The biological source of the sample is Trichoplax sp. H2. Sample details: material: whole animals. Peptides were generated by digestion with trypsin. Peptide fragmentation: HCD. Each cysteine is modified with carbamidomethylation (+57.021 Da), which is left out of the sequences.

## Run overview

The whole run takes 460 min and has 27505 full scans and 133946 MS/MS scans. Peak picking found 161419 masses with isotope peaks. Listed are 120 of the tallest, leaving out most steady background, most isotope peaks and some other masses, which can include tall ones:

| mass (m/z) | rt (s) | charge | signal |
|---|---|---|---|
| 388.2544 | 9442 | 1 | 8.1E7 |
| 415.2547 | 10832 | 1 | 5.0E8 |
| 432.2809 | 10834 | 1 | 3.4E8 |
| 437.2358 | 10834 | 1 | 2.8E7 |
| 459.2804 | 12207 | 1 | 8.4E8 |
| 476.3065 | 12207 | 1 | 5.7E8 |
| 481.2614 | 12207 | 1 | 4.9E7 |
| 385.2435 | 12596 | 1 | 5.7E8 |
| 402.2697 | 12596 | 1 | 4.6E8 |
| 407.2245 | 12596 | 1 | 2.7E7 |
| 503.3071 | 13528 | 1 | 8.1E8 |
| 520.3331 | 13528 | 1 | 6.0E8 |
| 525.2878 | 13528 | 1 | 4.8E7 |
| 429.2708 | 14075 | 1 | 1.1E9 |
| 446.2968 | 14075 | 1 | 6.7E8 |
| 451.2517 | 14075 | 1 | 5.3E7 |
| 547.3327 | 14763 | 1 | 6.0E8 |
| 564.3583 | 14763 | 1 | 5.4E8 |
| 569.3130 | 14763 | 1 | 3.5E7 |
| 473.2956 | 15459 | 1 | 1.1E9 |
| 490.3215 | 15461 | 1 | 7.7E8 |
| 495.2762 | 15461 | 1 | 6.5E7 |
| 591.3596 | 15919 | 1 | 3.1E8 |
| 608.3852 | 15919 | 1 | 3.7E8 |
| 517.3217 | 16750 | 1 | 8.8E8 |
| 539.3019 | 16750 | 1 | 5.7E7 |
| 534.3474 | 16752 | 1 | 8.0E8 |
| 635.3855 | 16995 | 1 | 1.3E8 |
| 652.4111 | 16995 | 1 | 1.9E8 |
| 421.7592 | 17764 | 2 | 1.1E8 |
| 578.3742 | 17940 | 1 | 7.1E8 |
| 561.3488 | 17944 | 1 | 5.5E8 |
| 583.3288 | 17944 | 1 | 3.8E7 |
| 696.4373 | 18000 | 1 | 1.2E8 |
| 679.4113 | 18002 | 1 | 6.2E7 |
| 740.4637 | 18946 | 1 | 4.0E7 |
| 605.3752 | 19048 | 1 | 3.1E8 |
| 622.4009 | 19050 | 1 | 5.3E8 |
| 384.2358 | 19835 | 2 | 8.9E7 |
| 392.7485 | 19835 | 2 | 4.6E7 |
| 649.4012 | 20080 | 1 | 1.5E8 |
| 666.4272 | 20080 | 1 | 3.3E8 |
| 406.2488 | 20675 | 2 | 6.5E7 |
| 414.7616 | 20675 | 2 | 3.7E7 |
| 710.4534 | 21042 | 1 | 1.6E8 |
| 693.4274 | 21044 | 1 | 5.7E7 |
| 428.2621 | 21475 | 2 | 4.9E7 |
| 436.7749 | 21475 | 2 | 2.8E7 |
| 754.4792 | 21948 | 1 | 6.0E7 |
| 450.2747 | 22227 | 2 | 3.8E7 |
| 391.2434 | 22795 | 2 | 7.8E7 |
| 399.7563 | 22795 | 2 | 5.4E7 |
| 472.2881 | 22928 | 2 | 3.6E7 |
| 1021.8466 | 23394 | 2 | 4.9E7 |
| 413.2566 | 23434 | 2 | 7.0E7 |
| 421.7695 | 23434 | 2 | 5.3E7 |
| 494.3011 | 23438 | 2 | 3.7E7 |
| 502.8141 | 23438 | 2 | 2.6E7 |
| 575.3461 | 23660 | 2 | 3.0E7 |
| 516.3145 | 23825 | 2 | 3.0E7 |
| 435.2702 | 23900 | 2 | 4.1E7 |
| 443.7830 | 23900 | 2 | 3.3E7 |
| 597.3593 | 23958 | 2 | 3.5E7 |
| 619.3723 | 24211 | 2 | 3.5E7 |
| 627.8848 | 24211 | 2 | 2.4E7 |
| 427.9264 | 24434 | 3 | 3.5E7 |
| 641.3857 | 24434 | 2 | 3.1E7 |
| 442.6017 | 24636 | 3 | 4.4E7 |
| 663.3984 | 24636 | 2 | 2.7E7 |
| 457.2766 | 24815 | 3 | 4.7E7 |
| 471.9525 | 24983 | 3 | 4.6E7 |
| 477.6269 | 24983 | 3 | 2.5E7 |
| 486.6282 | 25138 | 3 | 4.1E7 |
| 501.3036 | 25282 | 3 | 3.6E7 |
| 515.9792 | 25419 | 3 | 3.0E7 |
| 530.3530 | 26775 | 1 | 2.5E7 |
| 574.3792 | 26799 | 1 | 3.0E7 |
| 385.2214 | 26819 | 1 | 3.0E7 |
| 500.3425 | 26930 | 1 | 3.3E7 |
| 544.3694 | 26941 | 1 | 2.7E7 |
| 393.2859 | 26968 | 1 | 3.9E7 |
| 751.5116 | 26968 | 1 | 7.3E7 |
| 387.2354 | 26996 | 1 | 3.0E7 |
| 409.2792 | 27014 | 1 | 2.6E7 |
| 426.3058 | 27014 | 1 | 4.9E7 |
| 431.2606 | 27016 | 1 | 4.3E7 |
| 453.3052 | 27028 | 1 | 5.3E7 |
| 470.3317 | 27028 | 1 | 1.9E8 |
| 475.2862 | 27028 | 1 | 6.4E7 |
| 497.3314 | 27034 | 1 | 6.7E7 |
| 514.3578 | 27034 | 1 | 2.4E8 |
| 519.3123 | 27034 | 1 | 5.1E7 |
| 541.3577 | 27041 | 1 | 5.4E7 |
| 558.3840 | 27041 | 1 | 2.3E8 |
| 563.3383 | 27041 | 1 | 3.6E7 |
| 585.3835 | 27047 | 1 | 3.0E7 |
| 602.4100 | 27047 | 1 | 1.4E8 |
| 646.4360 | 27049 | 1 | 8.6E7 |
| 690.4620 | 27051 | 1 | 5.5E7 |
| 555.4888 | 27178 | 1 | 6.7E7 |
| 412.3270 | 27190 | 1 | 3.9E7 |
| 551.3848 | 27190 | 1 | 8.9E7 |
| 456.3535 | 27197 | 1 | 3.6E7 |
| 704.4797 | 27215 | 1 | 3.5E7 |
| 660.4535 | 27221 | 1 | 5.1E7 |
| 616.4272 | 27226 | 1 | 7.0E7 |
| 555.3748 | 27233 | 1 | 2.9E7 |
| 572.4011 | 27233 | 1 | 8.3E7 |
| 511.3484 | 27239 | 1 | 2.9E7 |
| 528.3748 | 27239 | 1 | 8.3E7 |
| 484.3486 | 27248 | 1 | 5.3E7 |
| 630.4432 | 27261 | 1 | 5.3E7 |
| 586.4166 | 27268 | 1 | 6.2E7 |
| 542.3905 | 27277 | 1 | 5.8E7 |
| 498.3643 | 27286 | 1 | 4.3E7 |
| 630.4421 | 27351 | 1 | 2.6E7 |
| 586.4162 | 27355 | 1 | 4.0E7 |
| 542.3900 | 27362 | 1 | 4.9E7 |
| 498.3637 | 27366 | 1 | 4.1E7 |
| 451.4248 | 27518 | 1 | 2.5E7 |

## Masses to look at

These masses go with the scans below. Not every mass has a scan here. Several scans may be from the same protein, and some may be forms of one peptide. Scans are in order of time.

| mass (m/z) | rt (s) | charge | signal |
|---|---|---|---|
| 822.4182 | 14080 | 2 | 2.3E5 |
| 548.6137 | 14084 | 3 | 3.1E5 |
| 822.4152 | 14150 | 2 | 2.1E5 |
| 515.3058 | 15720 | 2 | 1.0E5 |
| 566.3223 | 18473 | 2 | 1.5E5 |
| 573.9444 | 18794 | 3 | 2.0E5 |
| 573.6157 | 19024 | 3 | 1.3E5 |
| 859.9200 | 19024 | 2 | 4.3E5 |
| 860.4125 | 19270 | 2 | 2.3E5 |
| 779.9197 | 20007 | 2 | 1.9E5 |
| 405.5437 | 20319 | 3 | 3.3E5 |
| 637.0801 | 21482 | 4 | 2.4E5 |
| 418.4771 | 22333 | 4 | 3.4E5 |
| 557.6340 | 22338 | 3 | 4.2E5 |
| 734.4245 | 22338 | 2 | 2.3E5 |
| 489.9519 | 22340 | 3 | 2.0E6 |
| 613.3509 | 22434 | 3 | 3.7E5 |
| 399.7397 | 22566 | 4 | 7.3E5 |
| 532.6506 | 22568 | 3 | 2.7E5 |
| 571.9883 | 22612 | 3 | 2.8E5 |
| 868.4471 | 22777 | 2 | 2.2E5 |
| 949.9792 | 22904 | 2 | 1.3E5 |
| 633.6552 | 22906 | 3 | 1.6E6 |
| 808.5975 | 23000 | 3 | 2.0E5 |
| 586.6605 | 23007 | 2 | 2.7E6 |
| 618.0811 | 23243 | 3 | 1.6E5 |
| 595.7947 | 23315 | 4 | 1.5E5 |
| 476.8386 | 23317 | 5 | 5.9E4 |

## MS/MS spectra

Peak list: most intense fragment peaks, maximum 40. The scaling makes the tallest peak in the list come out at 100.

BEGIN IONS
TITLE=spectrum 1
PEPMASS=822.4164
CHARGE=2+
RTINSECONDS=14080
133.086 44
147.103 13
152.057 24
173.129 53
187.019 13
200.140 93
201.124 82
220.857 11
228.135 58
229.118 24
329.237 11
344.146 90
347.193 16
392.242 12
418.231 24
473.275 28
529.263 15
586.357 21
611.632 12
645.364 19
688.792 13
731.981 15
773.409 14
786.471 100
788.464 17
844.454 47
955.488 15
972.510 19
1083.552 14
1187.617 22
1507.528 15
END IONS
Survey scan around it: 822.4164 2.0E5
Assignments:
y3	347.193
y4	418.231
y6	645.364
y7	773.409
y8	844.454
y9	972.510
y11	1187.617
b2	229.118
b3	344.146
y5-NH3	529.263
y9-NH3	955.488
y10-NH3	1083.552
a2	201.124
int(QV-CO)	200.140
int(QV)	228.135
ID: VEDLSQQAQVQAAEK
Probability correct: 99%
Alternatives: nothing close
From: NAC-A/B domain-containing protein (TRIADDRAFT_38286, B3S8H1, Trichoplax adhaerens)

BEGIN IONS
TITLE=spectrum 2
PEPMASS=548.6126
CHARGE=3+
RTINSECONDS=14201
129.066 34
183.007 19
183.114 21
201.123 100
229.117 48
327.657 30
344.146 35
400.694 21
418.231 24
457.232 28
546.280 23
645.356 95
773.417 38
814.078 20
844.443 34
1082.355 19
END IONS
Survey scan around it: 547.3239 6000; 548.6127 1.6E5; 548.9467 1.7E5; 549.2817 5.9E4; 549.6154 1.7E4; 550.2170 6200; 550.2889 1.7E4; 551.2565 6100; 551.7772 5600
The same neutral mass as scan 1, at another charge, but 2 min later. Recurring here: scan 1's b2, b3, y4, y6, y7 and y8.
Assignments:
y4	418.231
y5	546.280
y6	645.356
y7	773.417
y8	844.443
b2	229.117
b3	344.146
b4	457.232
a2	201.123
ID: VEDLSQQAQVQAAEK
Probability correct: 99%
Alternatives: nothing close
From: NAC-A/B domain-containing protein (TRIADDRAFT_38286, B3S8H1, Trichoplax adhaerens)

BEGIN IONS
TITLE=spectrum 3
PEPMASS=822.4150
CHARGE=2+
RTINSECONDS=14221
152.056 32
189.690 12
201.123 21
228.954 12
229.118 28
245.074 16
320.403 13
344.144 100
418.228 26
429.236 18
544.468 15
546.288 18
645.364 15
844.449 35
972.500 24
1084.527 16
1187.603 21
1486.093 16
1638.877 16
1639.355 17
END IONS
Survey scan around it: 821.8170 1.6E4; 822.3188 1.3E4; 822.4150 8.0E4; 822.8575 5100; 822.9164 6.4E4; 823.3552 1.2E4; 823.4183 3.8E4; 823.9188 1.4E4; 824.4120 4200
Same neutral mass as scan 2, at another charge and at about the same time. Recurring here: scan 2's b2, b3, y4, y5 and y8.
Assignments:
y4	418.228
y5	546.288
y8	844.449
y9	972.500
y11	1187.603
b2	229.118
b3	344.144
a2	201.123
int(ED)	245.074
ID: VEDLSQQAQVQAAEK
Probability correct: 99%
Alternatives: nothing close
From: NAC-A/B domain-containing protein (TRIADDRAFT_38286, B3S8H1, Trichoplax adhaerens)

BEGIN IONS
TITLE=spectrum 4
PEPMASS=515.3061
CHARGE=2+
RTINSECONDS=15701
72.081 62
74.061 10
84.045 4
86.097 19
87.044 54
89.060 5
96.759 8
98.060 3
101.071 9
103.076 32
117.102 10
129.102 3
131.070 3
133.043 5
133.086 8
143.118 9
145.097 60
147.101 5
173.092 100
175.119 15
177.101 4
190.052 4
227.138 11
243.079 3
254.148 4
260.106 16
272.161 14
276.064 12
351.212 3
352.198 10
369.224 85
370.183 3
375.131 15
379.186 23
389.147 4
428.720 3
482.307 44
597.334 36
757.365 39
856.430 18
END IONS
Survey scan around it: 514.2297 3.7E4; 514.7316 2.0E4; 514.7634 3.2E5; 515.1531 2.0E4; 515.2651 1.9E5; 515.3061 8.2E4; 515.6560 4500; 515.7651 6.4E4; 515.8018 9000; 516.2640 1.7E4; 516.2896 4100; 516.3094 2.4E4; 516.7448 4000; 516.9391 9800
Assignments: none made
ID: no confident match
Seems to contain ions of: TAVCDIPPR [z=2] - b2 173.092, y1 175.119, b3 272.161, y3 369.224, y4 482.307, y5 597.334, y6 757.365, y7 856.430

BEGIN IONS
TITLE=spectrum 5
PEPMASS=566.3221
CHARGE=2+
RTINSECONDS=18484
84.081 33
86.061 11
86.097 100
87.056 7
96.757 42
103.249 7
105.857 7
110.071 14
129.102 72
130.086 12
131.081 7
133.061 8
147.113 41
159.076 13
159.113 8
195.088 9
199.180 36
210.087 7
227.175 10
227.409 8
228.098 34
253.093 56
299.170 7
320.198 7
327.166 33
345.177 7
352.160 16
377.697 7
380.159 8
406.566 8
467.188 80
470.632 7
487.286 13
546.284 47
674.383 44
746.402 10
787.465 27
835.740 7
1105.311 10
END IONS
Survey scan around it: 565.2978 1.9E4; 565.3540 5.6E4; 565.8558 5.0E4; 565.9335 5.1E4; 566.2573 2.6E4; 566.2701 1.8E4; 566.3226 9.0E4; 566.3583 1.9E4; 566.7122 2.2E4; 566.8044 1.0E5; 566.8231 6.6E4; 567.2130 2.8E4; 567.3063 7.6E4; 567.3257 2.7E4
Assignments:
y1	147.113
y6	546.284
y7	674.383
y8	787.465
y10²⁺	487.286
b2	159.076
b4	345.177
y1-H2O	129.102
y1-NH3	130.086
b3-H2O	228.098
b4-H2O	327.166
a2	131.081
immonium K-NH3	84.081
immonium L/I	86.097
ID: ASSVLKGPSSAK
Probability correct: 90%
Alternatives: nothing close
From: 6-phosphogluconate dehydrogenase, decarboxylating (TRIADDRAFT_64046, B3S0A8, Trichoplax adhaerens)

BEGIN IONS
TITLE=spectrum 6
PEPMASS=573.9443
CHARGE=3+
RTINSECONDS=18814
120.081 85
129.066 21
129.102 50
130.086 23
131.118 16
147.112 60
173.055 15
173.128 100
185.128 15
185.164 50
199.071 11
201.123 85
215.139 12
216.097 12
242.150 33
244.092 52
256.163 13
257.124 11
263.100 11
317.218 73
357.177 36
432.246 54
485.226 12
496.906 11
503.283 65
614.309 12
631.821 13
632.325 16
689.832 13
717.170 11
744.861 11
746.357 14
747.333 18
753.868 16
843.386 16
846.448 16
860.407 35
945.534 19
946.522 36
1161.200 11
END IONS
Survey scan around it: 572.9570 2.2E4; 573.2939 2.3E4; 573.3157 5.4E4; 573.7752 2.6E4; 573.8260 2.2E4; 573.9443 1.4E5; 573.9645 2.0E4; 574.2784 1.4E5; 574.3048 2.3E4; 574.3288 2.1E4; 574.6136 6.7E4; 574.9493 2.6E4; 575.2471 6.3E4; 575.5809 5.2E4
Assignments:
y1	147.112
y3	317.218
y4	432.246
y5	503.283
y6	632.325
b2	242.150
b3	357.177
b7	747.333
b8	860.407
y1-H2O	129.102
y1-NH3	130.086
y6-H2O	614.309
b8-NH3	843.386
int(GA)	129.066
int(DG)	173.055
int(QD-CO)	216.097
int(QD)	244.092
int(FD)	263.100
immonium F	120.081
ID: IQDGAFDINNEAN[Deamidated]GIK
Probability correct: 99%
Alternatives: nothing close
From: Ras-related protein Rab-2A (TRIADDRAFT_30079, B3S6V0, Trichoplax adhaerens)

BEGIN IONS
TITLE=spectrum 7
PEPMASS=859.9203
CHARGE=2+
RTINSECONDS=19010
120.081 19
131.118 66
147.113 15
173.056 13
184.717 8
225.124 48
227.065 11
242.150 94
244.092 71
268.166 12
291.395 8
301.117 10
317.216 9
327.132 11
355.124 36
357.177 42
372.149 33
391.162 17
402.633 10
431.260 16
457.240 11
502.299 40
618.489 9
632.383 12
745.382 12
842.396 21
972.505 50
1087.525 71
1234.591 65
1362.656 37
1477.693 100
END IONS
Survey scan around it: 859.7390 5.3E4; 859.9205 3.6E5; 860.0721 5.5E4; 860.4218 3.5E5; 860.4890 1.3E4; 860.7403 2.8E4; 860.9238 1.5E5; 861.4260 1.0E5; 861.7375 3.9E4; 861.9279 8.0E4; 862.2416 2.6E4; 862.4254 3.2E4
Compared with scan 6, the neutral mass is about 0.99 Da lighter. Shared peaks include scan 6's b2, b3, y1 and y3. Shifted by that mass: that scan's y4 to 431.260, y5 to 502.299.
Assignments:
y1	147.113
y3	317.216
y4	431.260
y5	502.299
y7	745.382
y9	972.505
y10	1087.525
y11	1234.591
y13	1362.656
y14	1477.693
b2	242.150
b3	357.177
b2-NH3	225.124
b8-H2O	842.396
int(DG)	173.056
int(QD)	244.092
int(QDGA)	372.149
int(DGAF)	391.162
immonium F	120.081
ID: IQDGAFDINNEANGIK
Probability correct: 99%
Alternatives: nothing close
From: Ras-related protein Rab-2A (TRIADDRAFT_30079, B3S6V0, Trichoplax adhaerens)

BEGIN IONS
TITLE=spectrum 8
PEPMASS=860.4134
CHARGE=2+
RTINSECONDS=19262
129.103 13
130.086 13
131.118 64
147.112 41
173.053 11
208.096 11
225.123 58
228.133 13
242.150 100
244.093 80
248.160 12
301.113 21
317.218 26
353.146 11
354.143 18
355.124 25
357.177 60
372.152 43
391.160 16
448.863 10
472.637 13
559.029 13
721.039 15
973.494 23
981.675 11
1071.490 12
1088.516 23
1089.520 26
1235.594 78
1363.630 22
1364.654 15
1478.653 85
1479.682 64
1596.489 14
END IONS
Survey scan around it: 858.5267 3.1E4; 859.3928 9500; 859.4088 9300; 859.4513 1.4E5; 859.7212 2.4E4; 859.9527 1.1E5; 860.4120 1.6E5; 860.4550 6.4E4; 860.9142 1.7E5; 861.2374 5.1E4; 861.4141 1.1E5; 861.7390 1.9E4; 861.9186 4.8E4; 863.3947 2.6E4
The same neutral mass as scan 6, in a different charge state, but 7 min later. Shared peaks include that scan's b2, b3, y1 and y3.
Assignments:
y1	147.112
y3	317.218
y9	973.494
y11	1235.594
b2	242.150
b3	357.177
y1-H2O	129.103
y1-NH3	130.086
b2-NH3	225.123
int(IN)	228.133
int(QD)	244.093
int(QDG)	301.113
int(QDGA)	372.152
int(DGAF)	391.160
ID: IQDGAFDINNEAN[Deamidated]GIK
Probability correct: 70%
Alternatives: IQDGAFDINN[Deamidated]EANGIK - 10%
From: Ras-related protein Rab-2A (TRIADDRAFT_30079, B3S6V0, Trichoplax adhaerens), if the peptide is right

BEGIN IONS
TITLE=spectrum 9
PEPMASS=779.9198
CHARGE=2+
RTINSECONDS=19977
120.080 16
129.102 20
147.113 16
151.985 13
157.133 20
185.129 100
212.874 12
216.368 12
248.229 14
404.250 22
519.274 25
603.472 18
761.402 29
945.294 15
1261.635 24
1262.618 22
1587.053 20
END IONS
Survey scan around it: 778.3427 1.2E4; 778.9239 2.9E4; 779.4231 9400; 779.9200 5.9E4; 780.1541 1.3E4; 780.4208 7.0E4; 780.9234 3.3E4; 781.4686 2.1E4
Assignments:
y1	147.113
y4	404.250
y5	519.274
y7	761.402
y12	1261.635
b2	185.129
y1-H2O	129.102
a2	157.133
ID: IALSDNAIIEN[Deamidated]SLGK
Probability correct: 90%
Alternatives: nothing close
From: Large ribosomal subunit protein uL30 (TRIADDRAFT_36785, B3SD15, Trichoplax adhaerens)

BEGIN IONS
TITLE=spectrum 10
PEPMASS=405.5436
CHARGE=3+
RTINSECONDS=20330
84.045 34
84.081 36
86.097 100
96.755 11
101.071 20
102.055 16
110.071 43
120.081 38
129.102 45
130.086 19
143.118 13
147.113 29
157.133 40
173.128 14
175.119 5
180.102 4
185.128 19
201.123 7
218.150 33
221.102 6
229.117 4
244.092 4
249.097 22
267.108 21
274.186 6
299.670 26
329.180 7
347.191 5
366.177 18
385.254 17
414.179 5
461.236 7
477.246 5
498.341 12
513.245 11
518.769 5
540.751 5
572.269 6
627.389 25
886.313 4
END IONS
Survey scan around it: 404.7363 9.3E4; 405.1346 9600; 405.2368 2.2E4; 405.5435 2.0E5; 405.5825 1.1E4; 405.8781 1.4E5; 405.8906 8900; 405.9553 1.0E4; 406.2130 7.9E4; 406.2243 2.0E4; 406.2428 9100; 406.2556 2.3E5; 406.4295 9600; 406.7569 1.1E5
Assignments:
y1	147.113
y2	218.150
y3	347.191
y4	461.236
b2	229.117
b3	366.177
b4	513.245
y1-H2O	129.102
y1-NH3	130.086
y3-H2O	329.180
y5-NH3	572.269
a2	201.123
int(NE)	244.092
int(EH-H2O)	249.097
int(EH)	267.108
int(EHF)	414.179
immonium E-H2O	84.045
immonium K-NH3	84.081
immonium L/I	86.097
immonium Q	101.071
immonium E	102.055
immonium H	110.071
immonium F	120.081
ID: VEHFLQNEAK
Probability correct: 99%
Alternatives: nothing close
From: 6-phosphogluconate dehydrogenase, decarboxylating (TRIADDRAFT_64046, B3S0A8, Trichoplax adhaerens)

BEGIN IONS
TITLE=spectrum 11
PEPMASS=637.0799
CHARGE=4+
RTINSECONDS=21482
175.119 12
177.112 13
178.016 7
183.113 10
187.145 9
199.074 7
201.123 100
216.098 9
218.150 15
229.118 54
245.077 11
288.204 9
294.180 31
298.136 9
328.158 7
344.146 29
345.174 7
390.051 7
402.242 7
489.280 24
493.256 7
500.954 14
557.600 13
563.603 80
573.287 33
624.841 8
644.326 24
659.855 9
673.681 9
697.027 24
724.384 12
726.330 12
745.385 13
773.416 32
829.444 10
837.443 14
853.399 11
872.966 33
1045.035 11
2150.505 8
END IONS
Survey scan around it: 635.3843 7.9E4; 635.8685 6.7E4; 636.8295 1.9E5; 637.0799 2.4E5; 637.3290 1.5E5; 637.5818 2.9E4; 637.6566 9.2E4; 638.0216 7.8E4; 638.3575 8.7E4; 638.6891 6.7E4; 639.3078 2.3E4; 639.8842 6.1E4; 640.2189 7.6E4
Assignments:
y2	218.150
y5	573.287
y6	644.326
y12²⁺	659.855
y14²⁺	773.416
y15²⁺	837.443
y16²⁺	872.966
b2	229.118
b3	344.146
b8-H2O	853.399
a2	201.123
int(SQ)	216.098
int(ED)	245.077
ID: VEDLSQQAQVQAAEKFKAPEEAK selected as M+1
Probability correct: 90%
Alternatives: nothing close
From: NAC-A/B domain-containing protein (TRIADDRAFT_38286, B3S8H1, Trichoplax adhaerens)

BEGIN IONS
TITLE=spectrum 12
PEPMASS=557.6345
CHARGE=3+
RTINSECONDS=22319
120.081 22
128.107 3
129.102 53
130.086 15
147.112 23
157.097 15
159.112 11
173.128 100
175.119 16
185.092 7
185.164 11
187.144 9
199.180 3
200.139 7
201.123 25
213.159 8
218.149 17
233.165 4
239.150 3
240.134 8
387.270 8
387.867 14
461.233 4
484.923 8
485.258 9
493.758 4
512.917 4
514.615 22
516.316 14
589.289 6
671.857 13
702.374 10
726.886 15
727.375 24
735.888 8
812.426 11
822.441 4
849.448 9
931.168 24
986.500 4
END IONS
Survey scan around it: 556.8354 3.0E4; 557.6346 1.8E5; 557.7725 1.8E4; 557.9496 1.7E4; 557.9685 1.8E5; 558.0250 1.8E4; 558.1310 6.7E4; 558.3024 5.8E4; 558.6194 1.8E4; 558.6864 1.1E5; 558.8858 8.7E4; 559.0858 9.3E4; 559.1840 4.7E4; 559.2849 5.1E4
Against scan 10, the neutral mass is about 456.27 Da heavier. The peaks in common include that scan's y1, y2 and y4. Moved by the same mass: that scan's b3 to 822.441 (b7 here).
Assignments:
y1	147.112
y2	218.149
y4	461.233
y5	589.289
y6	702.374
y7	849.448
y8	986.500
y8²⁺	493.758
y11²⁺	671.857
y12²⁺	735.888
b2	201.123
b7	822.441
b8²⁺	485.258
b12²⁺	727.375
y1-H2O	129.102
y1-NH3	130.086
y2-H2O	200.139
y12-H2O²⁺	726.886
a2	173.128
immonium F	120.081
ID: TVQKVEHFLQNEAK
Probability correct: 99%
Alternatives: nothing close
From: 6-phosphogluconate dehydrogenase, decarboxylating (TRIADDRAFT_64046, B3S0A8, Trichoplax adhaerens)

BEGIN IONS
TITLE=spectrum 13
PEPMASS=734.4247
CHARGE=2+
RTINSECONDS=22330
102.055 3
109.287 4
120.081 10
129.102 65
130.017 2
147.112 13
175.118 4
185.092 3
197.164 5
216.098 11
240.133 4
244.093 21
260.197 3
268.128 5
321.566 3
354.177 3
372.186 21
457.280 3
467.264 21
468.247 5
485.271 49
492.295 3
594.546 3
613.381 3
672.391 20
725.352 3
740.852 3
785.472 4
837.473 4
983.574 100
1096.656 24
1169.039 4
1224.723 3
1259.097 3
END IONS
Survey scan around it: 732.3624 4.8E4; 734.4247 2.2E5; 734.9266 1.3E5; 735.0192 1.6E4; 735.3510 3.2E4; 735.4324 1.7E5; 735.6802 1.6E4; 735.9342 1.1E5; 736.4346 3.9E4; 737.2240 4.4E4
Assignments:
y1	147.112
y2	260.197
y6	672.391
y7	785.472
y9	983.574
y9²⁺	492.295
y10	1096.656
b2	244.093
b3	372.186
b4	485.271
y1-H2O	129.102
b3-H2O	354.177
b4-H2O	467.264
b4-NH3	468.247
a2	216.098
immonium E	102.055
ID: NEKLPTLPESVLK
Probability correct: 99%
Alternatives: nothing close
From: Large ribosomal subunit protein uL30 (TRIADDRAFT_36785, B3SD15, Trichoplax adhaerens)

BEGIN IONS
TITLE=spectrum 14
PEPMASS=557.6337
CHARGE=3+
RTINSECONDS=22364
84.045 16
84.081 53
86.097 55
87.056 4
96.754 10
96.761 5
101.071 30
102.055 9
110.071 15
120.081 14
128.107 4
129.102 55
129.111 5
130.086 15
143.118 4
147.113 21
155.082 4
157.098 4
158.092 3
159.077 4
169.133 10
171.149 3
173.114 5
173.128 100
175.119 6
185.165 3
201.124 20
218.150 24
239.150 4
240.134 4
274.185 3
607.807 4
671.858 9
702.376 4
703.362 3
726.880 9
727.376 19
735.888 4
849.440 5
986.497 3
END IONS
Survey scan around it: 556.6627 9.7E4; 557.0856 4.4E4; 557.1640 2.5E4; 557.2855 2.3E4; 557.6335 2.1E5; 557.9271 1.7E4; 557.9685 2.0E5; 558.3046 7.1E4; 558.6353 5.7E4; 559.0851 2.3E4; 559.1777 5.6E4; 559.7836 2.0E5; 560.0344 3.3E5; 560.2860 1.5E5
The same precursor as scan 12. Recurring here: scan 12's b12²⁺, y1, y2, y6, y7, y8, y11²⁺ and y12²⁺.
Assignments:
y1	147.113
y2	218.150
y6	702.376
y7	849.440
y8	986.497
y10²⁺	607.807
y11²⁺	671.858
y12²⁺	735.888
b2	201.124
b12²⁺	727.376
y1-H2O	129.102
y1-NH3	130.086
y12-H2O²⁺	726.880
a2	173.128
immonium E-H2O	84.045
immonium K-NH3	84.081
immonium L/I	86.097
immonium N	87.056
immonium Q	101.071
immonium E	102.055
immonium H	110.071
immonium F	120.081
ID: TVQKVEHFLQNEAK
Probability correct: 99%
Alternatives: nothing close
From: 6-phosphogluconate dehydrogenase, decarboxylating (TRIADDRAFT_64046, B3S0A8, Trichoplax adhaerens)

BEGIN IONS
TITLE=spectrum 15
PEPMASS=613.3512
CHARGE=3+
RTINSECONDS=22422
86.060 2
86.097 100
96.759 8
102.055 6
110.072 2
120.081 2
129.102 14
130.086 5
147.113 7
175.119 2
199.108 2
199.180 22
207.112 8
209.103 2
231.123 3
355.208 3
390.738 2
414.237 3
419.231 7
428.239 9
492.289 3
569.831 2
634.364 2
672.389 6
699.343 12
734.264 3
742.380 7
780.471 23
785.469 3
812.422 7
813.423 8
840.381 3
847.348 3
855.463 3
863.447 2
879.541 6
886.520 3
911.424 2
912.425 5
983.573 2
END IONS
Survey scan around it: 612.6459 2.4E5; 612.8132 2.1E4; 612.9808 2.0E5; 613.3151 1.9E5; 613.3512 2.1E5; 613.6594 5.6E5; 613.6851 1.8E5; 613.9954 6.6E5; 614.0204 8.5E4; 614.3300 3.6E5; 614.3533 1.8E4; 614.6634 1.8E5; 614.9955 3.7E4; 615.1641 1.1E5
Relative to scan 13, the neutral mass is about 370.20 Da heavier. The peaks in common include that scan's y1, y6, y7, y9 and y9²⁺. Shifted by that mass: scan 13's b3 to 742.380 (b6 here), b4 to 855.463 (b7 here).
Assignments:
y1	147.113
y6	672.389
y7	785.469
y8	886.520
y9	983.573
y9²⁺	492.289
b6	742.380
b7	855.463
b7²⁺	428.239
y1-H2O	129.102
y1-NH3	130.086
b7-H2O²⁺	419.231
a1	86.060
int(PT)	199.108
immonium L/I	86.097
immonium E	102.055
ID: [Acetyl]-ATRNEKLPTLPESVLK
Probability correct: 90%
Alternatives: nothing close
From: Large ribosomal subunit protein uL30 (TRIADDRAFT_36785, B3SD15, Trichoplax adhaerens)
Probable second peptide in the scan: ILDDCTEIVPSLKHAK [z=3] - y3 355.208, y7 780.471, b7 847.348, y8 879.541

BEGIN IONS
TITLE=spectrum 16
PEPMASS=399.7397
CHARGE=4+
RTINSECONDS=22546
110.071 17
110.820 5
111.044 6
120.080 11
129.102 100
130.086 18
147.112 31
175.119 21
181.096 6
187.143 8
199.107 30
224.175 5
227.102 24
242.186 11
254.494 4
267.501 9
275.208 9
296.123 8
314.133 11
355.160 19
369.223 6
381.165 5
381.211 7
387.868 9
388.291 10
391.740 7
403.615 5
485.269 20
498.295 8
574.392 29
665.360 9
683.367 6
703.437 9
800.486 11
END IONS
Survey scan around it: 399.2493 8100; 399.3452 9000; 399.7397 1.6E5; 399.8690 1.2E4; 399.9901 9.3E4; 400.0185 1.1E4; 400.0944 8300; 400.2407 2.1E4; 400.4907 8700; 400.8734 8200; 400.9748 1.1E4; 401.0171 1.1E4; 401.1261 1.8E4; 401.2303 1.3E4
Against scan 13, the neutral mass is about 128.09 Da heavier. Recurring here: that scan's b4 and y1. Moved by the same mass: scan 13's y2 to 388.291 (y3 here), y6 to 800.486 (y7 here).
Assignments:
y1	147.112
y2	275.208
y3	388.291
y5	574.392
y6	703.437
y7	800.486
y7³⁺	267.501
b4	485.269
b6	683.367
y1-H2O	129.102
y1-NH3	130.086
y7-H2O²⁺	391.740
b3-NH3	355.160
b6-H2O	665.360
int(PES-H2O)	296.123
int(PES)	314.133
ID: NEKLPTLPESVLKK
Probability correct: 99%
Alternatives: nothing close
From: Large ribosomal subunit protein uL30 (TRIADDRAFT_36785, B3SD15, Trichoplax adhaerens)

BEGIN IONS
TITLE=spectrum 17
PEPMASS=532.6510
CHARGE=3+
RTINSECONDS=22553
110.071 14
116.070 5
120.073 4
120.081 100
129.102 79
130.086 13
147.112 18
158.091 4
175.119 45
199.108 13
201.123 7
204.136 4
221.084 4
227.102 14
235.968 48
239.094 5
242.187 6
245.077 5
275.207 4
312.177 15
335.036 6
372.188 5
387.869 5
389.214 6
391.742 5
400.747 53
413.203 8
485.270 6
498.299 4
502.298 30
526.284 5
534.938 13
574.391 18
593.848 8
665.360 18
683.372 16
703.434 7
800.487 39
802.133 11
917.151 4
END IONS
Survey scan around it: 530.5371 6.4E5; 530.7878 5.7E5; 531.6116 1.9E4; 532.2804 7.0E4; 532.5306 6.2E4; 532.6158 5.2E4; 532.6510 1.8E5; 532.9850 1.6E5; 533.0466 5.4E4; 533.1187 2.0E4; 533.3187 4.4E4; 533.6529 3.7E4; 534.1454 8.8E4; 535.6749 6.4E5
The same neutral mass as scan 16, at another charge and at about the same time. Shared peaks include scan 16's b4, b6, y1, y2, y5, y6 and y7.
Assignments:
y1	147.112
y2	275.207
y5	574.391
y6	703.434
y7	800.487
y7²⁺	400.747
b3	372.188
b4	485.270
b6	683.372
y1-H2O	129.102
y1-NH3	130.086
y7-H2O²⁺	391.742
b6-H2O	665.360
int(PESV)	413.203
int(PESVL)	526.284
ID: NEKLPTLPESVLKK
Probability correct: 99%
Alternatives: nothing close
From: Large ribosomal subunit protein uL30 (TRIADDRAFT_36785, B3SD15, Trichoplax adhaerens)

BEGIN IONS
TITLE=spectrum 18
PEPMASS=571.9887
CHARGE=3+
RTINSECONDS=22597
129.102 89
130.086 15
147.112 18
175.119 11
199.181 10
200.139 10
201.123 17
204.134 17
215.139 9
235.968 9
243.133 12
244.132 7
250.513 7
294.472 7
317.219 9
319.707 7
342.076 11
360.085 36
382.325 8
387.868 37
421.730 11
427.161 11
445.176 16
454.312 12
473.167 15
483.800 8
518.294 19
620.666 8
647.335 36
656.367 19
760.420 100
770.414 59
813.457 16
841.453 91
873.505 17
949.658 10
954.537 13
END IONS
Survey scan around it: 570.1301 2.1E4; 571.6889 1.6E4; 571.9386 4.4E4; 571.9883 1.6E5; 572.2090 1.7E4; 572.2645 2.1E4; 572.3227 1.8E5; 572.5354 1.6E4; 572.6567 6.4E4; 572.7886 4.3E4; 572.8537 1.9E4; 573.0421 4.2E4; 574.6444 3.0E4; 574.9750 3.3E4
Assignments:
y1	147.112
y2	204.134
y3	317.219
y5	518.294
y6	647.335
y7	760.420
y8	873.505
b4	454.312
b6	656.367
b7	770.414
b8	841.453
b9	954.537
y1-H2O	129.102
y1-NH3	130.086
a8	813.457
int(LS)	201.123
int(IE-CO)	215.139
int(IE)	243.133
ID: RIALSDNAIIENSLGK
Probability correct: 99%
Alternatives: nothing close
From: Large ribosomal subunit protein uL30 (TRIADDRAFT_36785, B3SD15, Trichoplax adhaerens)

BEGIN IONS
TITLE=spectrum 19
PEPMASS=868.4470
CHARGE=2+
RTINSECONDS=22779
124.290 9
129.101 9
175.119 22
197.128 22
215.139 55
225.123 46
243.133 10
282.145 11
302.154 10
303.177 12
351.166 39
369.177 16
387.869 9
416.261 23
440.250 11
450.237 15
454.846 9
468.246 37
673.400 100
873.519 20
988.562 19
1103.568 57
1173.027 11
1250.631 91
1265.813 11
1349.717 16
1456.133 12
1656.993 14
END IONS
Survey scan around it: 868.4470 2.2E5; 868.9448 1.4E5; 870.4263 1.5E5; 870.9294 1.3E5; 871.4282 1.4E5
Assignments: none made
ID: unknown

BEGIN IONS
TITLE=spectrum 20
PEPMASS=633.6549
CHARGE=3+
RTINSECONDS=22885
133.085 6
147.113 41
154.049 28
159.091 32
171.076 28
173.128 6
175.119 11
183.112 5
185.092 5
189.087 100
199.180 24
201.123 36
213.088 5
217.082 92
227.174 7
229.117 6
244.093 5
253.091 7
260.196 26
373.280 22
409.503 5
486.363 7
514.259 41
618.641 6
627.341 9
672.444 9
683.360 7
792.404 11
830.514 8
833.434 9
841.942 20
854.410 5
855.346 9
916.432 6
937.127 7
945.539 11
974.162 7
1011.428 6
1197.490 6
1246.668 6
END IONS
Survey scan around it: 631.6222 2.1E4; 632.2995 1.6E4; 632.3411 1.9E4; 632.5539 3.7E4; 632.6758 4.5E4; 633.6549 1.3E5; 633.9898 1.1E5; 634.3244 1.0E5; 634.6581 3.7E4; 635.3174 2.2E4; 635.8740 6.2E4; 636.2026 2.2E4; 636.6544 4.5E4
Assignments:
y1	147.113
y2	260.196
y3	373.280
y4	486.363
y5	672.444
y7	830.514
y8	945.539
y11	1246.668
y14²⁺	792.404
y15²⁺	841.942
b2	217.082
b8	855.346
y12-H2O²⁺	683.360
y15-NH3²⁺	833.434
a2	189.087
int(II-CO)	199.180
int(EV-CO)	201.123
int(II)	227.174
int(EV)	229.117
immonium W	159.091
ID: SEVAEHSDVDSAWIIIK
Probability correct: 99%
Alternatives: nothing close
From: Cytochrome b5 (TRIADDRAFT_37088, B3RJI2, Trichoplax adhaerens)

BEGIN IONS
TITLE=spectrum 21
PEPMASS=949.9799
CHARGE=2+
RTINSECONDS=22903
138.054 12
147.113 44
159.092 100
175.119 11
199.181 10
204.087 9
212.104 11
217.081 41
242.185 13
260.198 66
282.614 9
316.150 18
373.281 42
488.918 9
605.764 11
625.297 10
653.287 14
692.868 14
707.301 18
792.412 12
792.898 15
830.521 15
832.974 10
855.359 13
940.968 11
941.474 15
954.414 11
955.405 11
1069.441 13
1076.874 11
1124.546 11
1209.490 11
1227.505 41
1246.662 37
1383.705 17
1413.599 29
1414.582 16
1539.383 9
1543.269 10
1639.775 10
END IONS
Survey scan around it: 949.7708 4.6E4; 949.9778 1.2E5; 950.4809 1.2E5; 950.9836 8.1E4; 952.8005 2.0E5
The same neutral mass as scan 20, in a different charge state and at about the same time. Shared peaks include scan 20's b2, b8, y1, y2, y3, y7, y11 and y14²⁺.
Assignments:
y1	147.113
y2	260.198
y3	373.281
y7	830.521
y11	1246.662
y12	1383.705
y14²⁺	792.412
b2	217.081
b3	316.150
b6	653.287
b8	855.359
b9	954.414
b10	1069.441
b12	1227.505
b13	1413.599
b13²⁺	707.301
b15	1639.775
y2-H2O	242.185
b12-H2O	1209.490
a6	625.297
prec-H2O²⁺	940.968
prec-NH3²⁺	941.474
immonium W	159.092
ID: SEVAEHSDVDSAWIIIK
Probability correct: 99%
Alternatives: nothing close
From: Cytochrome b5 (TRIADDRAFT_37088, B3RJI2, Trichoplax adhaerens)

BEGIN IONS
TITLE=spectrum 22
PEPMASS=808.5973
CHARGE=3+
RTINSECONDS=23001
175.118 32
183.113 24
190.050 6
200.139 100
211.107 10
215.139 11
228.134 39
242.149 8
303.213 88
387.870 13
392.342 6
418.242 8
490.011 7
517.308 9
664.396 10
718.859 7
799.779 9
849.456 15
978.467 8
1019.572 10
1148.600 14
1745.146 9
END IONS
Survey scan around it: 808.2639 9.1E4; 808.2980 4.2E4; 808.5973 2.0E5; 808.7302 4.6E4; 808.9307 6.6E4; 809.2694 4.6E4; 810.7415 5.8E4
Assignments: none made
ID: unknown

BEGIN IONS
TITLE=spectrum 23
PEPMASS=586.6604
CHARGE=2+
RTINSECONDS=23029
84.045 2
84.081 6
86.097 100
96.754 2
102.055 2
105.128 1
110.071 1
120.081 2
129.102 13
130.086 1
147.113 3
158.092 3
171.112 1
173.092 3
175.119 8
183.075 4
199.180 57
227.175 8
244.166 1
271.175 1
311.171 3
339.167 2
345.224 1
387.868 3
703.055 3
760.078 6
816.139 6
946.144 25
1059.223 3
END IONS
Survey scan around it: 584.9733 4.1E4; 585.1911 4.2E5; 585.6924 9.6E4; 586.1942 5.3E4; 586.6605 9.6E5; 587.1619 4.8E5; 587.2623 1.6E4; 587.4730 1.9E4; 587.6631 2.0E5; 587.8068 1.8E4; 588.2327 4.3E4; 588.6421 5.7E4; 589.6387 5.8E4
Assignments: none made
ID: none found

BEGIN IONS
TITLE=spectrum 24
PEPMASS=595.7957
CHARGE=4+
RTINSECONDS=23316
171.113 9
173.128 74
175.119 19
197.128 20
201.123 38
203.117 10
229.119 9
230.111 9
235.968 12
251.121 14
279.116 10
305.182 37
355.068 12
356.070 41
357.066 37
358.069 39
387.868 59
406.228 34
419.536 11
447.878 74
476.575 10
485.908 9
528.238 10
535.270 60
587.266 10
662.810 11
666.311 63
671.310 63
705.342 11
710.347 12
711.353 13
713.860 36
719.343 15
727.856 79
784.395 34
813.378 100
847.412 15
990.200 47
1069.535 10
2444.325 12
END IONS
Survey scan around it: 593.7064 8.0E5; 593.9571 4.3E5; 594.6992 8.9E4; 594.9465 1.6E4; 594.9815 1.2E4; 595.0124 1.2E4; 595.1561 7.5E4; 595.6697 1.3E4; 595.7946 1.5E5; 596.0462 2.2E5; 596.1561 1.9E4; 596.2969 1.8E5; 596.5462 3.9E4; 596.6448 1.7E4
Assignments:
y3	305.182
y4	406.228
y5	535.270
y6	666.311
y7	813.378
b12²⁺	671.310
b12³⁺	447.878
b13²⁺	727.856
b14²⁺	784.395
y2-NH3	201.123
b13-NH3²⁺	719.343
int(GL)	171.113
int(FM-CO)	251.121
int(FM)	279.116
ID: KEEGEAFAREHGLIFMETSAK
Probability correct: 90%
Alternatives: nothing close
From: Ras-related protein Rab-2A (TRIADDRAFT_30079, B3S6V0, Trichoplax adhaerens)

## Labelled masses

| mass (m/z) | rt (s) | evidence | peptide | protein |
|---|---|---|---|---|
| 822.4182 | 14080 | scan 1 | VEDLSQQAQVQAAEK | NAC-A/B domain-containing protein (B3S8H1) |
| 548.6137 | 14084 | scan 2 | VEDLSQQAQVQAAEK | NAC-A/B domain-containing protein (B3S8H1) |
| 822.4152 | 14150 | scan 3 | VEDLSQQAQVQAAEK | NAC-A/B domain-containing protein (B3S8H1) |
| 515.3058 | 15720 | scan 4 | not assigned | - |
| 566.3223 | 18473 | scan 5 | ASSVLKGPSSAK | 6-phosphogluconate dehydrogenase, decarboxylating (B3S0A8) |
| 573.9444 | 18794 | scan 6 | IQDGAFDINNEAN[Deamidated]GIK | Ras-related protein Rab-2A (B3S6V0) |
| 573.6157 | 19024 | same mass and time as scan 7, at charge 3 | IQDGAFDINNEANGIK | Ras-related protein Rab-2A (B3S6V0) |
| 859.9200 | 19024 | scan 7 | IQDGAFDINNEANGIK | Ras-related protein Rab-2A (B3S6V0) |
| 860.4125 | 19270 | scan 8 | IQDGAFDINNEAN[Deamidated]GIK (uncertain) | Ras-related protein Rab-2A (B3S6V0), if the peptide is right |
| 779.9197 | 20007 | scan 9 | IALSDNAIIEN[Deamidated]SLGK | Large ribosomal subunit protein uL30 (B3SD15) |
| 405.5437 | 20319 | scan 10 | VEHFLQNEAK | 6-phosphogluconate dehydrogenase, decarboxylating (B3S0A8) |
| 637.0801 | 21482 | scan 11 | VEDLSQQAQVQAAEKFKAPEEAK selected as M+1 | NAC-A/B domain-containing protein (B3S8H1) |
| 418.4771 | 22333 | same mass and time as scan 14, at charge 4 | TVQKVEHFLQNEAK | 6-phosphogluconate dehydrogenase, decarboxylating (B3S0A8) |
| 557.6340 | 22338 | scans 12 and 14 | TVQKVEHFLQNEAK | 6-phosphogluconate dehydrogenase, decarboxylating (B3S0A8) |
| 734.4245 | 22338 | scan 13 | NEKLPTLPESVLK | Large ribosomal subunit protein uL30 (B3SD15) |
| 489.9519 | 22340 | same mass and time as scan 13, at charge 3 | NEKLPTLPESVLK | Large ribosomal subunit protein uL30 (B3SD15) |
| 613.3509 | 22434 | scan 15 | [Acetyl]-ATRNEKLPTLPESVLK | Large ribosomal subunit protein uL30 (B3SD15) |
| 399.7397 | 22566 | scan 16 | NEKLPTLPESVLKK | Large ribosomal subunit protein uL30 (B3SD15) |
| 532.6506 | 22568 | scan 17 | NEKLPTLPESVLKK | Large ribosomal subunit protein uL30 (B3SD15) |
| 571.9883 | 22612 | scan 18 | RIALSDNAIIENSLGK | Large ribosomal subunit protein uL30 (B3SD15) |
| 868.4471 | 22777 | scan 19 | not assigned | - |
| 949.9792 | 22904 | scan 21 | SEVAEHSDVDSAWIIIK | Cytochrome b5 (B3RJI2) |
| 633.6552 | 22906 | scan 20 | SEVAEHSDVDSAWIIIK | Cytochrome b5 (B3RJI2) |
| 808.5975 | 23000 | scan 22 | not assigned | - |
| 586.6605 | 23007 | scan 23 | not assigned | - |
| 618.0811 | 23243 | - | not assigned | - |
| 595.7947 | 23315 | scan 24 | KEEGEAFAREHGLIFMETSAK | Ras-related protein Rab-2A (B3S6V0) |
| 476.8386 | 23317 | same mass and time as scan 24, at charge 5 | KEEGEAFAREHGLIFMETSAK | Ras-related protein Rab-2A (B3S6V0) |

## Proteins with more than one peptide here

- Scans 1, 2, 3 and 11: 2 peptides of NAC-A/B domain-containing protein (TRIADDRAFT_38286, B3S8H1, Trichoplax adhaerens). These scans cover residues 114-136 of its 204 residues.
- Scans 5, 10, 12 and 14: 3 peptides of 6-phosphogluconate dehydrogenase, decarboxylating (TRIADDRAFT_64046, B3S0A8, Trichoplax adhaerens). These scans cover residues 39-52 and 303-314 of its 486 residues.
- Scans 6, 7 and 24: 2 peptides of Ras-related protein Rab-2A (TRIADDRAFT_30079, B3S6V0, Trichoplax adhaerens). These scans cover residues 131-151 and 171-186 of its 210 residues. Scan 8 may belong here too.
- Scans 9, 13, 15, 16, 17 and 18: 5 peptides of Large ribosomal subunit protein uL30 (TRIADDRAFT_36785, B3SD15, Trichoplax adhaerens). These scans cover residues 2-18 and 163-178 of its 245 residues.